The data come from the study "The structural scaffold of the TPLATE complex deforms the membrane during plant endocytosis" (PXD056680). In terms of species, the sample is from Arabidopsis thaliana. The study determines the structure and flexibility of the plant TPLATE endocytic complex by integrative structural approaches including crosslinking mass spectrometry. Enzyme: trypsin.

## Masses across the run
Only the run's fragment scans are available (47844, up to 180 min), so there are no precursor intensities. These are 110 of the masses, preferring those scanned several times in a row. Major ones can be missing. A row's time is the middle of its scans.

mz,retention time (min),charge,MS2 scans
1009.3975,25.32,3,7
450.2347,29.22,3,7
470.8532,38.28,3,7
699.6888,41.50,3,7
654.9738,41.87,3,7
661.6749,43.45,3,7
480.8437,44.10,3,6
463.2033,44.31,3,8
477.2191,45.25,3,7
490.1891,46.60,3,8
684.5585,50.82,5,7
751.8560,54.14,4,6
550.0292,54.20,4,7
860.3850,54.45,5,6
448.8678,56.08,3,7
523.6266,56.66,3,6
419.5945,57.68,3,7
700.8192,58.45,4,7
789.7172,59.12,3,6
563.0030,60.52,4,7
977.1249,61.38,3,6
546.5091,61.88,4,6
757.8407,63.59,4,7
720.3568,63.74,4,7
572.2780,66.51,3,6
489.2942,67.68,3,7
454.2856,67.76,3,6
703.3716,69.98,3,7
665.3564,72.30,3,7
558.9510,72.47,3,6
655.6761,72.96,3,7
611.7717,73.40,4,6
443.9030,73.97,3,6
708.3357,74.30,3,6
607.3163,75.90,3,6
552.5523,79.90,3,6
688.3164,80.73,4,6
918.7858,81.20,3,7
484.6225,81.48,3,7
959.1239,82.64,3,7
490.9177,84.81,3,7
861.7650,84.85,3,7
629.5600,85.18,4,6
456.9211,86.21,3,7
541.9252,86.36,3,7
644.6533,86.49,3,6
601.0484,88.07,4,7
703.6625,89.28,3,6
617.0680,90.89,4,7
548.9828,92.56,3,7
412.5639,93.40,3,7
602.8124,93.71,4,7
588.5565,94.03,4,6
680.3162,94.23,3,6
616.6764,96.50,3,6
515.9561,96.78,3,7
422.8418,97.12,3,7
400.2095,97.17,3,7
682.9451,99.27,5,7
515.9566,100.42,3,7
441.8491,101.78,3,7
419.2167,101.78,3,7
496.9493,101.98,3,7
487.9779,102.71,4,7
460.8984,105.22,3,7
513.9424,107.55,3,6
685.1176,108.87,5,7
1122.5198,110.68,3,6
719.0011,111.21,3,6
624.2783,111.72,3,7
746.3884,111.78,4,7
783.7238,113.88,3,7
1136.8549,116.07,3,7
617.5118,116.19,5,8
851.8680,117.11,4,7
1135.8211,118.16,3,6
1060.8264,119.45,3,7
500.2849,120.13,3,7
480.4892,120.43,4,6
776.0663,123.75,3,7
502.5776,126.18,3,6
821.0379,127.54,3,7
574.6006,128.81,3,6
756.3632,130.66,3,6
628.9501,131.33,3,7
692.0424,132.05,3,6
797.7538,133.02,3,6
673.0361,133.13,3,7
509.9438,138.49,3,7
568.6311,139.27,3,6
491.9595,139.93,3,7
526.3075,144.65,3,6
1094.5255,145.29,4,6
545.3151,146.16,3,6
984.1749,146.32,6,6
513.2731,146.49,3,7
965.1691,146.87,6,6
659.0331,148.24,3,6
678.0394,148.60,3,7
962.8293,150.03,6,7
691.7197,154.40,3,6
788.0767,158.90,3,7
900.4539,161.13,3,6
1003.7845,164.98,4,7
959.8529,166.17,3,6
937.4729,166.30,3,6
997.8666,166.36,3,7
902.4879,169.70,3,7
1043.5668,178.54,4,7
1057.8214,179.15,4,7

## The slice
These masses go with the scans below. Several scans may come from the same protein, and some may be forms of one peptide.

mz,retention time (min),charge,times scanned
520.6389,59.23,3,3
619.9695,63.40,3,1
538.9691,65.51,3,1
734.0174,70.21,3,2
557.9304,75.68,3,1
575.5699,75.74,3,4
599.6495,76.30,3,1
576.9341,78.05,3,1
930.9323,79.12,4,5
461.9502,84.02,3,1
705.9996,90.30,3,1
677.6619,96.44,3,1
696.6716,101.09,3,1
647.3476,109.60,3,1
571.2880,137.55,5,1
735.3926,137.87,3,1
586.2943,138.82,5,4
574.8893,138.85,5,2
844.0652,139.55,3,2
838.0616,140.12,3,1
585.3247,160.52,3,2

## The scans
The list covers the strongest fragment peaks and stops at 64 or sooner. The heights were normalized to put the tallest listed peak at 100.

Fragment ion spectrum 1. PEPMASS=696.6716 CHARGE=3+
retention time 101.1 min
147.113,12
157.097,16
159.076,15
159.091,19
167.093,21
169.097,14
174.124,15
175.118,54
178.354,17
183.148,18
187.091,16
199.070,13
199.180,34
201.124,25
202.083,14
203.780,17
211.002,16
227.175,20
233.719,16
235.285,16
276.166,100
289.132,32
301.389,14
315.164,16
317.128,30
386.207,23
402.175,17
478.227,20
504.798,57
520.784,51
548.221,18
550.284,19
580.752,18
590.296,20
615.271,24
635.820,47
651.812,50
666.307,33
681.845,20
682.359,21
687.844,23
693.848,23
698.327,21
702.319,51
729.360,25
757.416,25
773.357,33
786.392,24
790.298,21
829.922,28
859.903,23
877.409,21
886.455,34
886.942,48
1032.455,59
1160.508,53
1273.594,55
Peaks accounted for:
ion	m/z
y1	175.118
y2	276.166
y4	478.227
y7	773.357
y9	1032.455
y10	1160.508
y10^2	580.752
y11	1273.594
y12^2	693.848
y13^2	729.360
b1	157.097
b2	317.128
b6	702.319
a2	289.132
NSL internal	315.164
Suggested sequence: (+57.02)-VC(+57.02)NSLALLQC(+57.02)VASHSDTR
Certainty: 0.85

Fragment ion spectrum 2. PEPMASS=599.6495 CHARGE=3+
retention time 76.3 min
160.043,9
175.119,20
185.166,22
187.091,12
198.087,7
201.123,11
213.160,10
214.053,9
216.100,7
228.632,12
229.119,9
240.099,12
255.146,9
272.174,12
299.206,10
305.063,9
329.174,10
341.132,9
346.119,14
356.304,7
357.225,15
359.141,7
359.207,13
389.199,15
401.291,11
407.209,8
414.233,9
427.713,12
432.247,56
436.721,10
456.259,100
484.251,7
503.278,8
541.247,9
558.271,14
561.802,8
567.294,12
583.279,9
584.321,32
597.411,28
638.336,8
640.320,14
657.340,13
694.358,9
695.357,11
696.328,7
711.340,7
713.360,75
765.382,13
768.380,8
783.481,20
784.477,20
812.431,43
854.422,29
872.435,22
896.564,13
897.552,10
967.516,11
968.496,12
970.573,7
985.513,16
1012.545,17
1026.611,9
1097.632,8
Peaks accounted for: no assignments
Suggested sequence: not identified

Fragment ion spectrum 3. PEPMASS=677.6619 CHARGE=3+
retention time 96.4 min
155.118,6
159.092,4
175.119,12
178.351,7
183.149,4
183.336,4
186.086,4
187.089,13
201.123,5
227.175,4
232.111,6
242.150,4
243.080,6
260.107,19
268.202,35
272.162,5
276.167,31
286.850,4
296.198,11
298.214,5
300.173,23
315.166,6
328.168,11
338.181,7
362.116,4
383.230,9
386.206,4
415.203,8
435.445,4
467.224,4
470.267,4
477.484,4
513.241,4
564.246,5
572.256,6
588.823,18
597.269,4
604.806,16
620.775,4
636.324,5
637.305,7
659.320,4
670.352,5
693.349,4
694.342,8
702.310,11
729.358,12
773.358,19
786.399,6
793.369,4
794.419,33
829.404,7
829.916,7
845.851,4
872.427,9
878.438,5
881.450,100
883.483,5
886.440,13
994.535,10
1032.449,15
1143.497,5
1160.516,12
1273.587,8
Compared with scan 1, this peptide measures about 57.03 Da lighter. Recurring here: that scan's y1, y2, y7, y9, y10, y11 and y13^2. Moved by the same mass: that scan's b2 to 260.107.
Peaks accounted for:
ion	m/z
y1	175.119
y2	276.167
y6	702.310
y7	773.358
y8	872.427
y9	1032.449
y10	1160.516
y11	1273.587
y11^2	637.305
y13^2	729.358
y15^2	829.404
y16^2	886.440
b2	260.107
y5-18	597.269
y10-17	1143.497
y10-17^2	572.256
a2	232.111
SLA internal	272.162
LAL internal	298.214
NSL internal	315.166
C(+57.02)NS internal	362.116
NSLA internal	386.206
Suggested sequence: VC(+57.02)NSLALLQC(+57.02)VASHSDTR
Certainty: 0.99

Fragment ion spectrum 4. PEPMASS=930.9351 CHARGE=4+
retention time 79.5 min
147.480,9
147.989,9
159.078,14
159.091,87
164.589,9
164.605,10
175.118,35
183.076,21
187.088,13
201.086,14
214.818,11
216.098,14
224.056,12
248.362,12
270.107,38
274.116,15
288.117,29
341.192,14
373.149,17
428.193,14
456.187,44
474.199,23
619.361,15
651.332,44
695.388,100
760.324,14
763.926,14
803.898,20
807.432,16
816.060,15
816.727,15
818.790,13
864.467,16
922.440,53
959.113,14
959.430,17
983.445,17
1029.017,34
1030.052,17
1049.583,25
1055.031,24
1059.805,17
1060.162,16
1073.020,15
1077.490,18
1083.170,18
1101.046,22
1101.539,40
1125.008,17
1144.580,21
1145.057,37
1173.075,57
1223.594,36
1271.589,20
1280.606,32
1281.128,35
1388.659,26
Peaks accounted for:
ion	m/z
y1	175.118
y5	619.361
y9	1049.583
y12^2	695.388
y13^2	763.926
y14^2	807.432
y15^2	864.467
y18^2	1029.017
y20^2	1101.046
y22^2	1173.075
y23^2	1223.594
y23^3	816.060
y24^2	1280.606
y26^2	1388.659
y31^3	1083.170
b2	201.086
b3	288.117
b4	474.199
b2-18	183.076
b3-18	270.107
b4-18	456.187
NT internal	216.098
SW internal	274.116
PSR internal	341.192
WAD internal	373.149
imm. W	159.091
y20^2+i	1101.539
Suggested sequence: (+42.01)-SASWADVADSENTGSGSSNQNSHPSRPAYVPPHLR
Certainty: 0.99

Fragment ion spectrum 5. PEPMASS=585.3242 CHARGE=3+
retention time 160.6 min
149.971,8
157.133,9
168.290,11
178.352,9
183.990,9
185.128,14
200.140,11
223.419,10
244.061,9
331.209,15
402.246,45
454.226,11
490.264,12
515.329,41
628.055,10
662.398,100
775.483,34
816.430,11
Peaks accounted for:
ion	m/z
y3	331.209
y4	402.246
y5	515.329
y6	662.398
y7	775.483
b2	185.128
b8	816.430
a2	157.133
Suggested sequence: LAADFLANYIFLAVGR
Certainty: 0.90

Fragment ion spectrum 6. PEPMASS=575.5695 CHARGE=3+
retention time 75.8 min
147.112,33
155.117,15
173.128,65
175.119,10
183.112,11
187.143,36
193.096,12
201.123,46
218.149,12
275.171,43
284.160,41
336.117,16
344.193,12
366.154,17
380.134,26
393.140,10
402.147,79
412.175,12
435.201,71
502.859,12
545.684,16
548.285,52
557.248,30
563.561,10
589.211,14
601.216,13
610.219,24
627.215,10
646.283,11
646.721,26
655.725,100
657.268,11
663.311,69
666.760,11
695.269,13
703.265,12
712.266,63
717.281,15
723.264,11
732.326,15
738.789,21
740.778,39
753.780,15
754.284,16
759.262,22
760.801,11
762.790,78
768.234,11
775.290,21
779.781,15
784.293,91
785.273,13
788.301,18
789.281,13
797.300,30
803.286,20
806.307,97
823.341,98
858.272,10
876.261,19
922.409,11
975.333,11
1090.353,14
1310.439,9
Peaks accounted for:
ion	m/z
y1	147.112
y2	218.149
y3	275.171
y4	435.201
y5	548.285
y6	663.311
y7	823.341
y7^2	412.175
y8	922.409
y9	1090.353
y9^2	545.684
y10^2	627.215
y11	1310.439
y11^2	655.725
y12^2	712.266
y13^2	762.790
y14^2	806.307
b2	201.123
b7	803.286
y6-17	646.283
y11-18^2	646.721
y12-18^2	703.265
y13-18^2	753.780
y13-17^2	754.284
y14-18^2	797.300
b2-18	183.112
b3-18	284.160
b7-18	785.273
a2	173.128
Suggested sequence: LSTIGYDVC(+57.02)DLC(+57.02)GAK plus an iron(III) ion in place of three protons (+52.911 Da), site not determined
Certainty: 0.90

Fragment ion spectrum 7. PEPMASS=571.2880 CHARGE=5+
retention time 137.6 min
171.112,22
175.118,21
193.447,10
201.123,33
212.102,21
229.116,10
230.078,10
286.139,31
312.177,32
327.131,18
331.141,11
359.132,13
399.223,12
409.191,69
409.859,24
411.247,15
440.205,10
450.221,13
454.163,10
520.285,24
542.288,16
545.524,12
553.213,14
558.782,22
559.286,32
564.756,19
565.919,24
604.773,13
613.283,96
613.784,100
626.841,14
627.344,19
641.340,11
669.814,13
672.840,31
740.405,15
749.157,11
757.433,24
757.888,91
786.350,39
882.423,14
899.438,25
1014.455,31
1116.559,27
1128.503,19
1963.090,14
Peaks accounted for:
ion	m/z
y1	175.118
y2	312.177
y3	411.247
y6	786.350
y7	899.438
y7^2	450.221
y8	1014.455
y9	1128.503
y9^2	564.756
y10^2	613.283
y10^3	409.191
b2	171.112
b3	286.139
b4	399.223
b10^2	520.285
b12^2	626.841
b14^2	757.888
y10-17^2	604.773
LD-28 internal	201.123
PN internal	212.102
LD internal	229.116
ND internal	230.078
PND internal	327.131
y10^2+i	613.784
b12^2+i	627.344
Suggested sequence: GLDIPHVAHVVNFDLPNDID(-18.01)DYVHR
Certainty: 0.45
Competing matches: GLDIPHVAHVVNFDLPNDIDD(-18.01)YVHR (confidence 0.45)
These differ only in where the modification sits.

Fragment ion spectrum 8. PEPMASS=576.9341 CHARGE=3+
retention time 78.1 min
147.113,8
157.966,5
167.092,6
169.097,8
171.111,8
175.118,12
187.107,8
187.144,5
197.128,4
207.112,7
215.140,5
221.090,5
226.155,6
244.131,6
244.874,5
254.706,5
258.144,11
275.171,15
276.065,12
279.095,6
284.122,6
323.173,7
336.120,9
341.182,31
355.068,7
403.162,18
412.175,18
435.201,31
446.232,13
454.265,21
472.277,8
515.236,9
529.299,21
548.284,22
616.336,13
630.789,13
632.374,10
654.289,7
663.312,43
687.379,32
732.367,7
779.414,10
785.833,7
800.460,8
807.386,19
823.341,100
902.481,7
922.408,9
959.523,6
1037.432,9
Compared with scan 6, this peptide measures about 4.09 Da heavier. Shared peaks include scan 6's y1, y3, y4, y5, y6, y7, y7^2 and y8. Shifted by that mass: scan 6's b7 to 807.386.
Peaks accounted for:
ion	m/z
y1	147.113
y3	275.171
y4	435.201
y5	548.284
y6	663.312
y7	823.341
y7^2	412.175
y8	922.408
y9	1037.432
b1	171.111
b2	258.144
b4	472.277
b5	529.299
b7	807.386
b3-18	341.182
b4-18	454.265
TI-28 internal	187.144
TI-18 internal	197.128
TI internal	215.140
GY internal	221.090
C(+57.02)D internal	276.065
YD internal	279.095
GYD internal	336.120
Suggested sequence: (+57.02)-LSTIGYDVC(+57.02)DLC(+57.02)GAK
Certainty: 0.85

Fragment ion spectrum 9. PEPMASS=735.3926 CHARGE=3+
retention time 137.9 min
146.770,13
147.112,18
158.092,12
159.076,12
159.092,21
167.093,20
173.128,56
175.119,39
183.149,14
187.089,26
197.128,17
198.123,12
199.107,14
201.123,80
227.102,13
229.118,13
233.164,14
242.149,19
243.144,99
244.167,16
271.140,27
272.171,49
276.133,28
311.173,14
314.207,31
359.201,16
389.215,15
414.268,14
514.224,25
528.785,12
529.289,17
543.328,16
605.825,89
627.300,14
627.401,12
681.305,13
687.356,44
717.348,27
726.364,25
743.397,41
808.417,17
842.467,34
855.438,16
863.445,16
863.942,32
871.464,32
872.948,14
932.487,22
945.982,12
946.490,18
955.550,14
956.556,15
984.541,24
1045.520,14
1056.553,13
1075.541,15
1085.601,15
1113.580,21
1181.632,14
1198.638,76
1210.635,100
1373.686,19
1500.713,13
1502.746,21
Peaks accounted for:
ion	m/z
y1	175.119
y2	272.171
y5	627.401
y7	871.464
y8	984.541
y9	1113.580
y10	1210.635
y10^2	605.825
y11	1373.686
y11^2	687.356
y12	1502.746
y13^2	808.417
y15^2	945.982
b2	201.123
b3	314.207
y1-17	158.092
y14-18^2	863.445
y14-17^2	863.942
a2	173.128
PE-28 internal	199.107
PE internal	227.102
QI internal	242.149
FQ internal	276.133
LFQ internal	389.215
y15^2+i	946.490
Suggested sequence: SLLFQIEYPEIEDNIKPR
Certainty: 0.99

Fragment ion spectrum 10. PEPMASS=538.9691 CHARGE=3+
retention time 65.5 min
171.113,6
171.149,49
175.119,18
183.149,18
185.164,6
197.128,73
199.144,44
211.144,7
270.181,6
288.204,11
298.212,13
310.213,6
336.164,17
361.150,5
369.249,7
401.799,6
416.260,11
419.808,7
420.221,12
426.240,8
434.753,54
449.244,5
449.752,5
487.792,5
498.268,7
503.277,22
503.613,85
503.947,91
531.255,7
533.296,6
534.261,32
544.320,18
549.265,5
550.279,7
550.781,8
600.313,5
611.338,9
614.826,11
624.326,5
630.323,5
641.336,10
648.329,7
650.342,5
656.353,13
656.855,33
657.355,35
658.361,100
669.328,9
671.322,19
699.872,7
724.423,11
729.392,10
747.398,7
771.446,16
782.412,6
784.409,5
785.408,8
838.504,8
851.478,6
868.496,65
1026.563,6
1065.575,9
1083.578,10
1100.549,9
Peaks accounted for:
ion	m/z
y1	175.119
y2	288.204
y3	416.260
y4	544.320
y5	658.361
y6	771.446
y7	868.496
y7^2	434.753
y9	1026.563
y10	1083.578
b2	199.144
b3	298.212
b4	369.249
b8	747.398
y5-17	641.336
y7-17	851.478
y7-17^2	426.240
y10-18	1065.575
y11-18^2	614.826
y12-18^2	650.342
y13-18^2	699.872
b8-18	729.392
a2	171.149
precursor-17^3	533.296
VA internal	171.113
PI-28 internal	183.149
PI internal	211.144
VVA internal	270.181
Suggested sequence: VVVAYGGTPINQQLR
Certainty: 0.99

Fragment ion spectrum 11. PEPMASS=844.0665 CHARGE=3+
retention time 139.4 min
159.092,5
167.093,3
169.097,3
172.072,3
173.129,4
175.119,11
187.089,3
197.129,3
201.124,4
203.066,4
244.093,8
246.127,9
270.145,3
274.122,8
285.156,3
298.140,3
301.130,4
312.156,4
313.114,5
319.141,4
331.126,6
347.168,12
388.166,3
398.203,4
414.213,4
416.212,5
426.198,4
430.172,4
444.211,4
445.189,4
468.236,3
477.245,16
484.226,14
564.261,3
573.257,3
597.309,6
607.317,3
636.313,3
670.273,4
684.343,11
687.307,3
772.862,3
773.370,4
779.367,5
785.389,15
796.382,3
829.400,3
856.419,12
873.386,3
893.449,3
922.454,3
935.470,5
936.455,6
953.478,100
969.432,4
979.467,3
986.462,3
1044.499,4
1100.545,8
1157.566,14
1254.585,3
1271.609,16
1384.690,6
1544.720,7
Peaks accounted for:
ion	m/z
y1	175.119
y3	347.168
y4	484.226
y5	597.309
y6	684.343
y7	785.389
y8	856.419
y9	953.478
y9^2	477.245
y10	1100.545
y11	1157.566
y12	1271.609
y12^2	636.313
y13	1384.690
y14	1544.720
y14^2	772.862
y15^2	829.400
y16^2	922.454
y17^2	979.467
b3	244.093
b4	331.126
b5	444.211
b6	573.257
b7	687.307
b8	873.386
b9	986.462
y9-18	935.470
y9-17	936.455
y9-18^2	468.236
y12-17	1254.585
b4-18	313.114
b5-18	426.198
b7-17	670.273
b9-17	969.432
a5	416.212
PA internal	169.097
NG internal	172.072
SL-28 internal	173.129
SL internal	201.124
DS internal	203.066
LC(+57.02)-28 internal	246.127
PAT internal	270.145
LC(+57.02) internal	274.122
ING internal	285.156
NW internal	301.130
NGF internal	319.141
C(+57.02)IN internal	388.166
NWL internal	414.213
ENW internal	430.172
C(+57.02)ING internal	445.189
PATSIH internal	607.317
imm. W	159.092
y14^2+i	773.370
Suggested sequence: GADSLENWLC(+57.02)INGFPATSIHGDR
Certainty: 0.99

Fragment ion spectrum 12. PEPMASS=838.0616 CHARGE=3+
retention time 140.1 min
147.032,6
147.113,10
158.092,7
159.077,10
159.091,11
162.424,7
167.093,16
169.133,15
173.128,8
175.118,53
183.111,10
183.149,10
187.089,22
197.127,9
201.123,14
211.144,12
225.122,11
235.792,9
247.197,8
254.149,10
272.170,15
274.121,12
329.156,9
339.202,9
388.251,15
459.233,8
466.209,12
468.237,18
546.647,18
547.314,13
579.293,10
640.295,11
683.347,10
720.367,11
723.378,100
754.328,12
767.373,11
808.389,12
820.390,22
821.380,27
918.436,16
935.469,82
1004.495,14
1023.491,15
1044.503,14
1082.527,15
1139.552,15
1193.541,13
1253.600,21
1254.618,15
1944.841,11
Peaks accounted for:
ion	m/z
y1	175.118
y3	329.156
y4	466.209
y5	579.293
y7	767.373
y9	935.469
y9^2	468.237
y10	1082.527
y11	1139.552
y12	1253.600
y15^2	820.390
y1-17	158.092
y8-17	821.380
y9-17	918.436
y9-18^2	459.233
imm. W	159.091
Suggested sequence: GADSLENWLC(+57.02)INGFPATSIHGD(-18.01)R
Certainty: 0.40

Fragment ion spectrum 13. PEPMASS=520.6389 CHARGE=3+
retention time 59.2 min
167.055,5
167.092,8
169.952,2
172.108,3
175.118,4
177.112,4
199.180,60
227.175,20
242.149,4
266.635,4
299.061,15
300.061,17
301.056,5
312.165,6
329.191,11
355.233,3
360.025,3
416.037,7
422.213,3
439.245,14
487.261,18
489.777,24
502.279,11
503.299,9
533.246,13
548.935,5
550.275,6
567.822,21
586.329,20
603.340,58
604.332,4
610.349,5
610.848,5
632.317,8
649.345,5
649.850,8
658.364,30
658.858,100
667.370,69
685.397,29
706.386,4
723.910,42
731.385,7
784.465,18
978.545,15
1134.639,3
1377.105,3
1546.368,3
Peaks accounted for:
ion	m/z
y1	175.118
y3	329.191
y5	487.261
y6	586.329
y7	685.397
y8	784.465
y9	978.545
y9^2	489.777
y11	1134.639
y11^2	567.822
y12^2	603.340
y13^2	667.370
y14^2	723.910
b2	227.175
b3	355.233
y3-17	312.165
y13-18^2	658.364
y13-17^2	658.858
a2	199.180
LQ internal	242.149
AGVH(+57.02) internal	422.213
Suggested sequence: ILQAGVH(+57.02)VVVGTPGR
Certainty: 0.90

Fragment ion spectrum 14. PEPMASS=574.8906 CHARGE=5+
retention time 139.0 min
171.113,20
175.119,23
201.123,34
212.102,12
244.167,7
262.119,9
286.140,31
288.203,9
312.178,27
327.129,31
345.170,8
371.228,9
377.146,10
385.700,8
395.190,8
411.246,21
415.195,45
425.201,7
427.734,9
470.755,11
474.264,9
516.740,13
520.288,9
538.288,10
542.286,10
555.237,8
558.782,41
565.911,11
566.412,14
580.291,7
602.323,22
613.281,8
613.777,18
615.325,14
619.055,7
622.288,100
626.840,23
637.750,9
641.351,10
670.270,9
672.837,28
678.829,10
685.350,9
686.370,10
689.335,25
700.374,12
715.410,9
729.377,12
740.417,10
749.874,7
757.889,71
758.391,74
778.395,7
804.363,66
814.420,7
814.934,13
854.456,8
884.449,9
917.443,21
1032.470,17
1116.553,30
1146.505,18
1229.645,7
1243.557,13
Peaks accounted for:
ion	m/z
y1	175.119
y2	312.178
y3	411.246
y5	689.335
y5^2	345.170
y6	804.363
y7	917.443
y8	1032.470
y8^2	516.740
y9	1146.505
y10	1243.557
y10^2	622.288
y10^3	415.195
y11^2	678.829
b2	171.113
b3	286.140
b9^2	470.755
b10^2	520.288
b12^2	626.840
b13^2	700.374
b14^2	757.889
y10-18^2	613.281
y10-17^2	613.777
b6-18	615.325
PN internal	212.102
NF internal	262.119
PND internal	327.129
NFD internal	377.146
PHVAH internal	542.286
PNDID internal	555.237
PHVAHV internal	641.351
PNDIDD internal	670.270
b14^2+i	758.391
Suggested sequence: GLDIPHVAHVVNFDLPNDIDDYVHR
Certainty: 0.99

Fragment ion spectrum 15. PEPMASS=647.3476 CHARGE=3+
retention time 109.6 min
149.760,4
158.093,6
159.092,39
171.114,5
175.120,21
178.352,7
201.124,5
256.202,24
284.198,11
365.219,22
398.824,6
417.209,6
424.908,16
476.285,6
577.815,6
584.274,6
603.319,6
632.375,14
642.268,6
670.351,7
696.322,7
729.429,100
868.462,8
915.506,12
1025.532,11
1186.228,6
Peaks accounted for:
ion	m/z
y1	175.120
y4	476.285
y6	632.375
y7	729.429
y7^2	365.219
y8	915.506
b1	171.114
b2	284.198
b9	1025.532
y1-17	158.093
a2	256.202
PTEQQ internal	584.274
imm. W	159.092
Suggested sequence: (+57.02)-LLGTPTEQQWPGVSTLR
Certainty: 0.35

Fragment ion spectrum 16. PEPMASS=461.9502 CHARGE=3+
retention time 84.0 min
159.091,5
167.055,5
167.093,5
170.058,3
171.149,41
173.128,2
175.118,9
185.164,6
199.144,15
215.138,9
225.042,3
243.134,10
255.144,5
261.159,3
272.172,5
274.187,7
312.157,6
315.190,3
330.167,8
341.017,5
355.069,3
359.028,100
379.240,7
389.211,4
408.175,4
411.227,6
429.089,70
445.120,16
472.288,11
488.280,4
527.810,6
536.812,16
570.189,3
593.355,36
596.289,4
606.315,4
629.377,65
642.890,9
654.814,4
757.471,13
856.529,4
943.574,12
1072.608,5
Peaks accounted for:
ion	m/z
y1	175.118
y2	272.172
y5	629.377
y5^2	315.190
y6	757.471
y6^2	379.240
y7	856.529
y8	943.574
y8^2	472.288
y9	1072.608
y9^2	536.812
y10^2	593.355
y11^2	642.890
b2	199.144
y2-17	255.144
y9-18^2	527.810
a2	171.149
IE-28 internal	215.138
IE internal	243.134
FL internal	261.159
IES-18 internal	312.157
IES internal	330.167
Suggested sequence: VVIESVKPFLPR
Certainty: 0.99

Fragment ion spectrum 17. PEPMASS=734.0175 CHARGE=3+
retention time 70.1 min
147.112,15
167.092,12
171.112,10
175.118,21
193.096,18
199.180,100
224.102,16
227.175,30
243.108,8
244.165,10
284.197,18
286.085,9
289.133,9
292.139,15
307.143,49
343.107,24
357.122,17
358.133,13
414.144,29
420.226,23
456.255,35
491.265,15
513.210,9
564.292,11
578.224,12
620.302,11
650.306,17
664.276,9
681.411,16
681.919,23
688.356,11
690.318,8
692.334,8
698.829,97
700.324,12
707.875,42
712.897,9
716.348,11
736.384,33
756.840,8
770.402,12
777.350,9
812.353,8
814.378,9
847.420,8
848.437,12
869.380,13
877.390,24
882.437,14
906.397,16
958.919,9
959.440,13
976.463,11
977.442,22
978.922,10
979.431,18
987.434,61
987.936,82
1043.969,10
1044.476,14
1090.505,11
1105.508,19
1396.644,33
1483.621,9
Peaks accounted for:
ion	m/z
y1	147.112
y2	307.143
y3	420.226
y4	491.265
y5	620.302
y7	847.420
y8	976.463
y9	1105.508
y10^2	650.306
y11	1396.644
y11^2	698.829
y14^2	877.390
y15^2	958.919
y16^2	987.434
y17^2	1043.969
b2	227.175
b3	284.197
y2-18	289.133
y8-17	959.440
y11-17^2	690.318
y16-17^2	978.922
a2	199.180
LG internal	171.112
NQ internal	243.108
PH(+57.02) internal	292.139
NQD internal	358.133
PH(+57.02)EENI internal	777.350
y16-17^2+i	979.431
y16^2+i	987.936
y17^2+i	1044.476
Suggested sequence: LLGYNQDPH(+57.02)EENIEALC(+57.02)K
Certainty: 0.85

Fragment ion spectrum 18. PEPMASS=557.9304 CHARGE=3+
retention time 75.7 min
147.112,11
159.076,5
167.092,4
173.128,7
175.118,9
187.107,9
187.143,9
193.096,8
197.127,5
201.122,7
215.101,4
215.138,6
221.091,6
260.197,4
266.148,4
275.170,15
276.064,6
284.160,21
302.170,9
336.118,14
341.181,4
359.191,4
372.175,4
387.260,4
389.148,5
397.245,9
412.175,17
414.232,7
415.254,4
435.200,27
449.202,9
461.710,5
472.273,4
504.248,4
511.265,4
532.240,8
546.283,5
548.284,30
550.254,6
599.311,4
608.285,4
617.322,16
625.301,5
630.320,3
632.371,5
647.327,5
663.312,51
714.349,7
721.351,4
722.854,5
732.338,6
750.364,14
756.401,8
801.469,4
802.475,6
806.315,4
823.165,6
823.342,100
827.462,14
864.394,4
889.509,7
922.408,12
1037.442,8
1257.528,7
Against scan 8, the neutral mass is about 57.01 Da lighter. Shared peaks include that scan's y3, y4, y5, y6, y7, y7^2, y8 and y9. Shifted by that mass: scan 8's b7 to 750.364.
Peaks accounted for:
ion	m/z
y1	147.112
y3	275.170
y4	435.200
y5	548.284
y6	663.312
y7	823.342
y7^2	412.175
y8	922.408
y8^2	461.710
y9	1037.442
y11	1257.528
b2	201.122
b3	302.170
b4	415.254
b5	472.273
b7	750.364
y7-17	806.315
b3-18	284.160
b4-18	397.245
b6-18	617.322
a2	173.128
a4	387.260
DV-28 internal	187.107
TI-28 internal	187.143
GY-28 internal	193.096
TI-18 internal	197.127
DV internal	215.101
TI internal	215.138
GY internal	221.091
C(+57.02)D internal	276.064
GYD internal	336.118
STIG internal	359.191
C(+57.02)DL internal	389.148
IGYD internal	449.202
Suggested sequence: LSTIGYDVC(+57.02)DLC(+57.02)GAK
Certainty: 0.99

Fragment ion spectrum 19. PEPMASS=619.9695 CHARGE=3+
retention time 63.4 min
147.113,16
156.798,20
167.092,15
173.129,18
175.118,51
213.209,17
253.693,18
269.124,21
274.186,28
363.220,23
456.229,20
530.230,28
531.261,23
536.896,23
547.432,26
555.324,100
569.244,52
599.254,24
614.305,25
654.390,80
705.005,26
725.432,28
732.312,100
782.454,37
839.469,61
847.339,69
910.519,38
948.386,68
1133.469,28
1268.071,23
Peaks accounted for:
ion	m/z
y1	175.118
y4	569.244
y5	732.312
y6	847.339
y7	948.386
y10	1133.469
b5	555.324
b6	654.390
b7	725.432
b7^2	363.220
b8	782.454
b9	839.469
b10	910.519
precursor-17^3	614.305
Suggested sequence: RVEGLVAGGATDYSC(+57.02)FR
Certainty: 0.99

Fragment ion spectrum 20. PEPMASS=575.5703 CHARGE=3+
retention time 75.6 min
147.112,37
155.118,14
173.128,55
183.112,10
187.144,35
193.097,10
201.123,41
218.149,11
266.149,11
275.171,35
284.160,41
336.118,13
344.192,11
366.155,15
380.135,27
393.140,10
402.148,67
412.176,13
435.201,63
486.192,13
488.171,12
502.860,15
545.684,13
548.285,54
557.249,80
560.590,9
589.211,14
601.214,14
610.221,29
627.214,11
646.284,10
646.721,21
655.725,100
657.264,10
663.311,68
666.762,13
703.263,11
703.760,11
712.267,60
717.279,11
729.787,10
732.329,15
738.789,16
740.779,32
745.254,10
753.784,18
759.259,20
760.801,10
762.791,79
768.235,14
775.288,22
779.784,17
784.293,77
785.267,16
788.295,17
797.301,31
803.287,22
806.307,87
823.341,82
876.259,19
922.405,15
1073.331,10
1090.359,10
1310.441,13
Same precursor as scan 6 and at about the same time. Shared peaks include scan 6's y9, y9^2, y10^2, y11, y11^2, y12^2, y13^2 and y14^2.
Peaks accounted for:
ion	m/z
y1	147.112
y2	218.149
y3	275.171
y4	435.201
y5	548.285
y6	663.311
y7	823.341
y7^2	412.176
y8	922.405
y9	1090.359
y9^2	545.684
y10^2	627.214
y11	1310.441
y11^2	655.725
y12^2	712.267
y13^2	762.791
y14^2	806.307
b2	201.123
b7	803.287
y6-17	646.284
y9-17	1073.331
y11-18^2	646.721
y12-18^2	703.263
y12-17^2	703.760
y13-18^2	753.784
y14-18^2	797.301
b2-18	183.112
b3-18	284.160
b7-18	785.267
a2	173.128
a7	775.288
Suggested sequence: LSTIGYDVC(+57.02)DLC(+57.02)GAK with an iron(III) ion in place of three protons (+52.911 Da); the site is not settled
Certainty: 0.90

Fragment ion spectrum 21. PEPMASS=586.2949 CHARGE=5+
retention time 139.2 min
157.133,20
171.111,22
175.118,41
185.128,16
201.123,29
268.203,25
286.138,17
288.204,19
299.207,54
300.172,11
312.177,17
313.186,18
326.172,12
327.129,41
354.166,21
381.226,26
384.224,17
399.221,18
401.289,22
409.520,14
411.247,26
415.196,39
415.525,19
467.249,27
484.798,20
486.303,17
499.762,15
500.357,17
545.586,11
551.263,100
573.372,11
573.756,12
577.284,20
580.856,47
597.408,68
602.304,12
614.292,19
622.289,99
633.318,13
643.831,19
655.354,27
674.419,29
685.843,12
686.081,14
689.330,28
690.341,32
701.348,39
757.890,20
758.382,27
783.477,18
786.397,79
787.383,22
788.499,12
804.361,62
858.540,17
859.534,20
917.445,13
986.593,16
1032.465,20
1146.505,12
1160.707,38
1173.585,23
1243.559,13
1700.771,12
Peaks accounted for: no assignments
Suggested sequence: unidentified

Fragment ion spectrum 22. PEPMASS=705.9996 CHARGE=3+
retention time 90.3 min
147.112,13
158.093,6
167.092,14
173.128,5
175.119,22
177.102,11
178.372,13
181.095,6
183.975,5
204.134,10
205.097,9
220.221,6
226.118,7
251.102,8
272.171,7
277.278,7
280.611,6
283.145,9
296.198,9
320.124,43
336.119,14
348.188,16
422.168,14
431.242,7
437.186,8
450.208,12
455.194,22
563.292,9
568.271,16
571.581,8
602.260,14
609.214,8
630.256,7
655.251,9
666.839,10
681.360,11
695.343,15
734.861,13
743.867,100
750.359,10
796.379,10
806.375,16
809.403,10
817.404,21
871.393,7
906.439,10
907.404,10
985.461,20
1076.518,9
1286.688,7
Peaks accounted for:
ion	m/z
y1	147.112
y2	204.134
y4	348.188
y6	568.271
y7	681.360
y8	796.379
y13^2	666.839
y14^2	695.343
y15^2	743.867
y16^2	817.404
b2	205.097
b3	320.124
b5	630.256
y9-18	906.439
y9-17	907.404
y15-18^2	734.861
a2	177.102
a5	602.260
GDY internal	336.119
PGTGH internal	450.208
PGTGHI internal	563.292
Suggested sequence: FGDYFPGTGHIQDIGYGSGK
Certainty: 0.99

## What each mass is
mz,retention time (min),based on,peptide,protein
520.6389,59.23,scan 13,ILQAGVH(+57.02)VVVGTPGR,EIF4A1 (or a close relative)
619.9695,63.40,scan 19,RVEGLVAGGATDYSC(+57.02)FR,CLASP
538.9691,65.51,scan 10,VVVAYGGTPINQQLR,RH37
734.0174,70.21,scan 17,LLGYNQDPH(+57.02)EENIEALC(+57.02)K,EIF4G
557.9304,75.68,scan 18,LSTIGYDVC(+57.02)DLC(+57.02)GAK,Transducin/WD40 repeat-like superfamily protein (A0A654FHP1)
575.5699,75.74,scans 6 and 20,LSTIGYDVC(+57.02)DLC(+57.02)GAK with an iron(III) ion in place of three protons (+52.911 Da); the site is not settled,Transducin/WD40 repeat-like superfamily protein (A0A654FHP1)
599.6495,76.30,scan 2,unassigned,-
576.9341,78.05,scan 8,(+57.02)-LSTIGYDVC(+57.02)DLC(+57.02)GAK,Transducin/WD40 repeat-like superfamily protein (A0A654FHP1)
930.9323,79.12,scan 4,(+42.01)-SASWADVADSENTGSGSSNQNSHPSRPAYVPPHLR,RH37
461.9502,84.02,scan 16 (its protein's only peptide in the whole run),VVIESVKPFLPR,DWA2 (rests on one peptide)
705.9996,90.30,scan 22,FGDYFPGTGHIQDIGYGSGK,HDA19
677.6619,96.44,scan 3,VC(+57.02)NSLALLQC(+57.02)VASHSDTR,Cell differentiation protein RCD1 homolog (A0A384KHS9)
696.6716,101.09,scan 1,(+57.02)-VC(+57.02)NSLALLQC(+57.02)VASHSDTR,Cell differentiation protein RCD1 homolog (A0A384KHS9)
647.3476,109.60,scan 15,(+57.02)-LLGTPTEQQWPGVSTLR (only a guess),"CDKB1-1, if the peptide is right"
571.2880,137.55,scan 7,GLDIPHVAHVVNFDLPNDID(-18.01)DYVHR (site uncertain),RH37 (or a close relative)
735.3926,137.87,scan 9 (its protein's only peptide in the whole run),SLLFQIEYPEIEDNIKPR,hypothetical protein (A0A7G2EEZ1) (rests on one peptide)
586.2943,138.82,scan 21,unassigned,-
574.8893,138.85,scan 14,GLDIPHVAHVVNFDLPNDIDDYVHR,RH37 (or a close relative)
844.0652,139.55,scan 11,GADSLENWLC(+57.02)INGFPATSIHGDR,RH37
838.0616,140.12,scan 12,GADSLENWLC(+57.02)INGFPATSIHGD(-18.01)R (only a guess),"RH37, if the peptide is right"
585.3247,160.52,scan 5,LAADFLANYIFLAVGR,RH37

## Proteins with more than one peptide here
- Scans 4, 5, 7, 10, 11 and 14: 5 peptides of DEAD-box ATP-dependent RNA helicase 37 (RH37, Q84W89). These scans cover residues 2-36, 268-282, 363-378, 430-452 and 481-505 of its 633 residues. 1 of the peptides could also come from a close relative. Scan 12 may belong here too.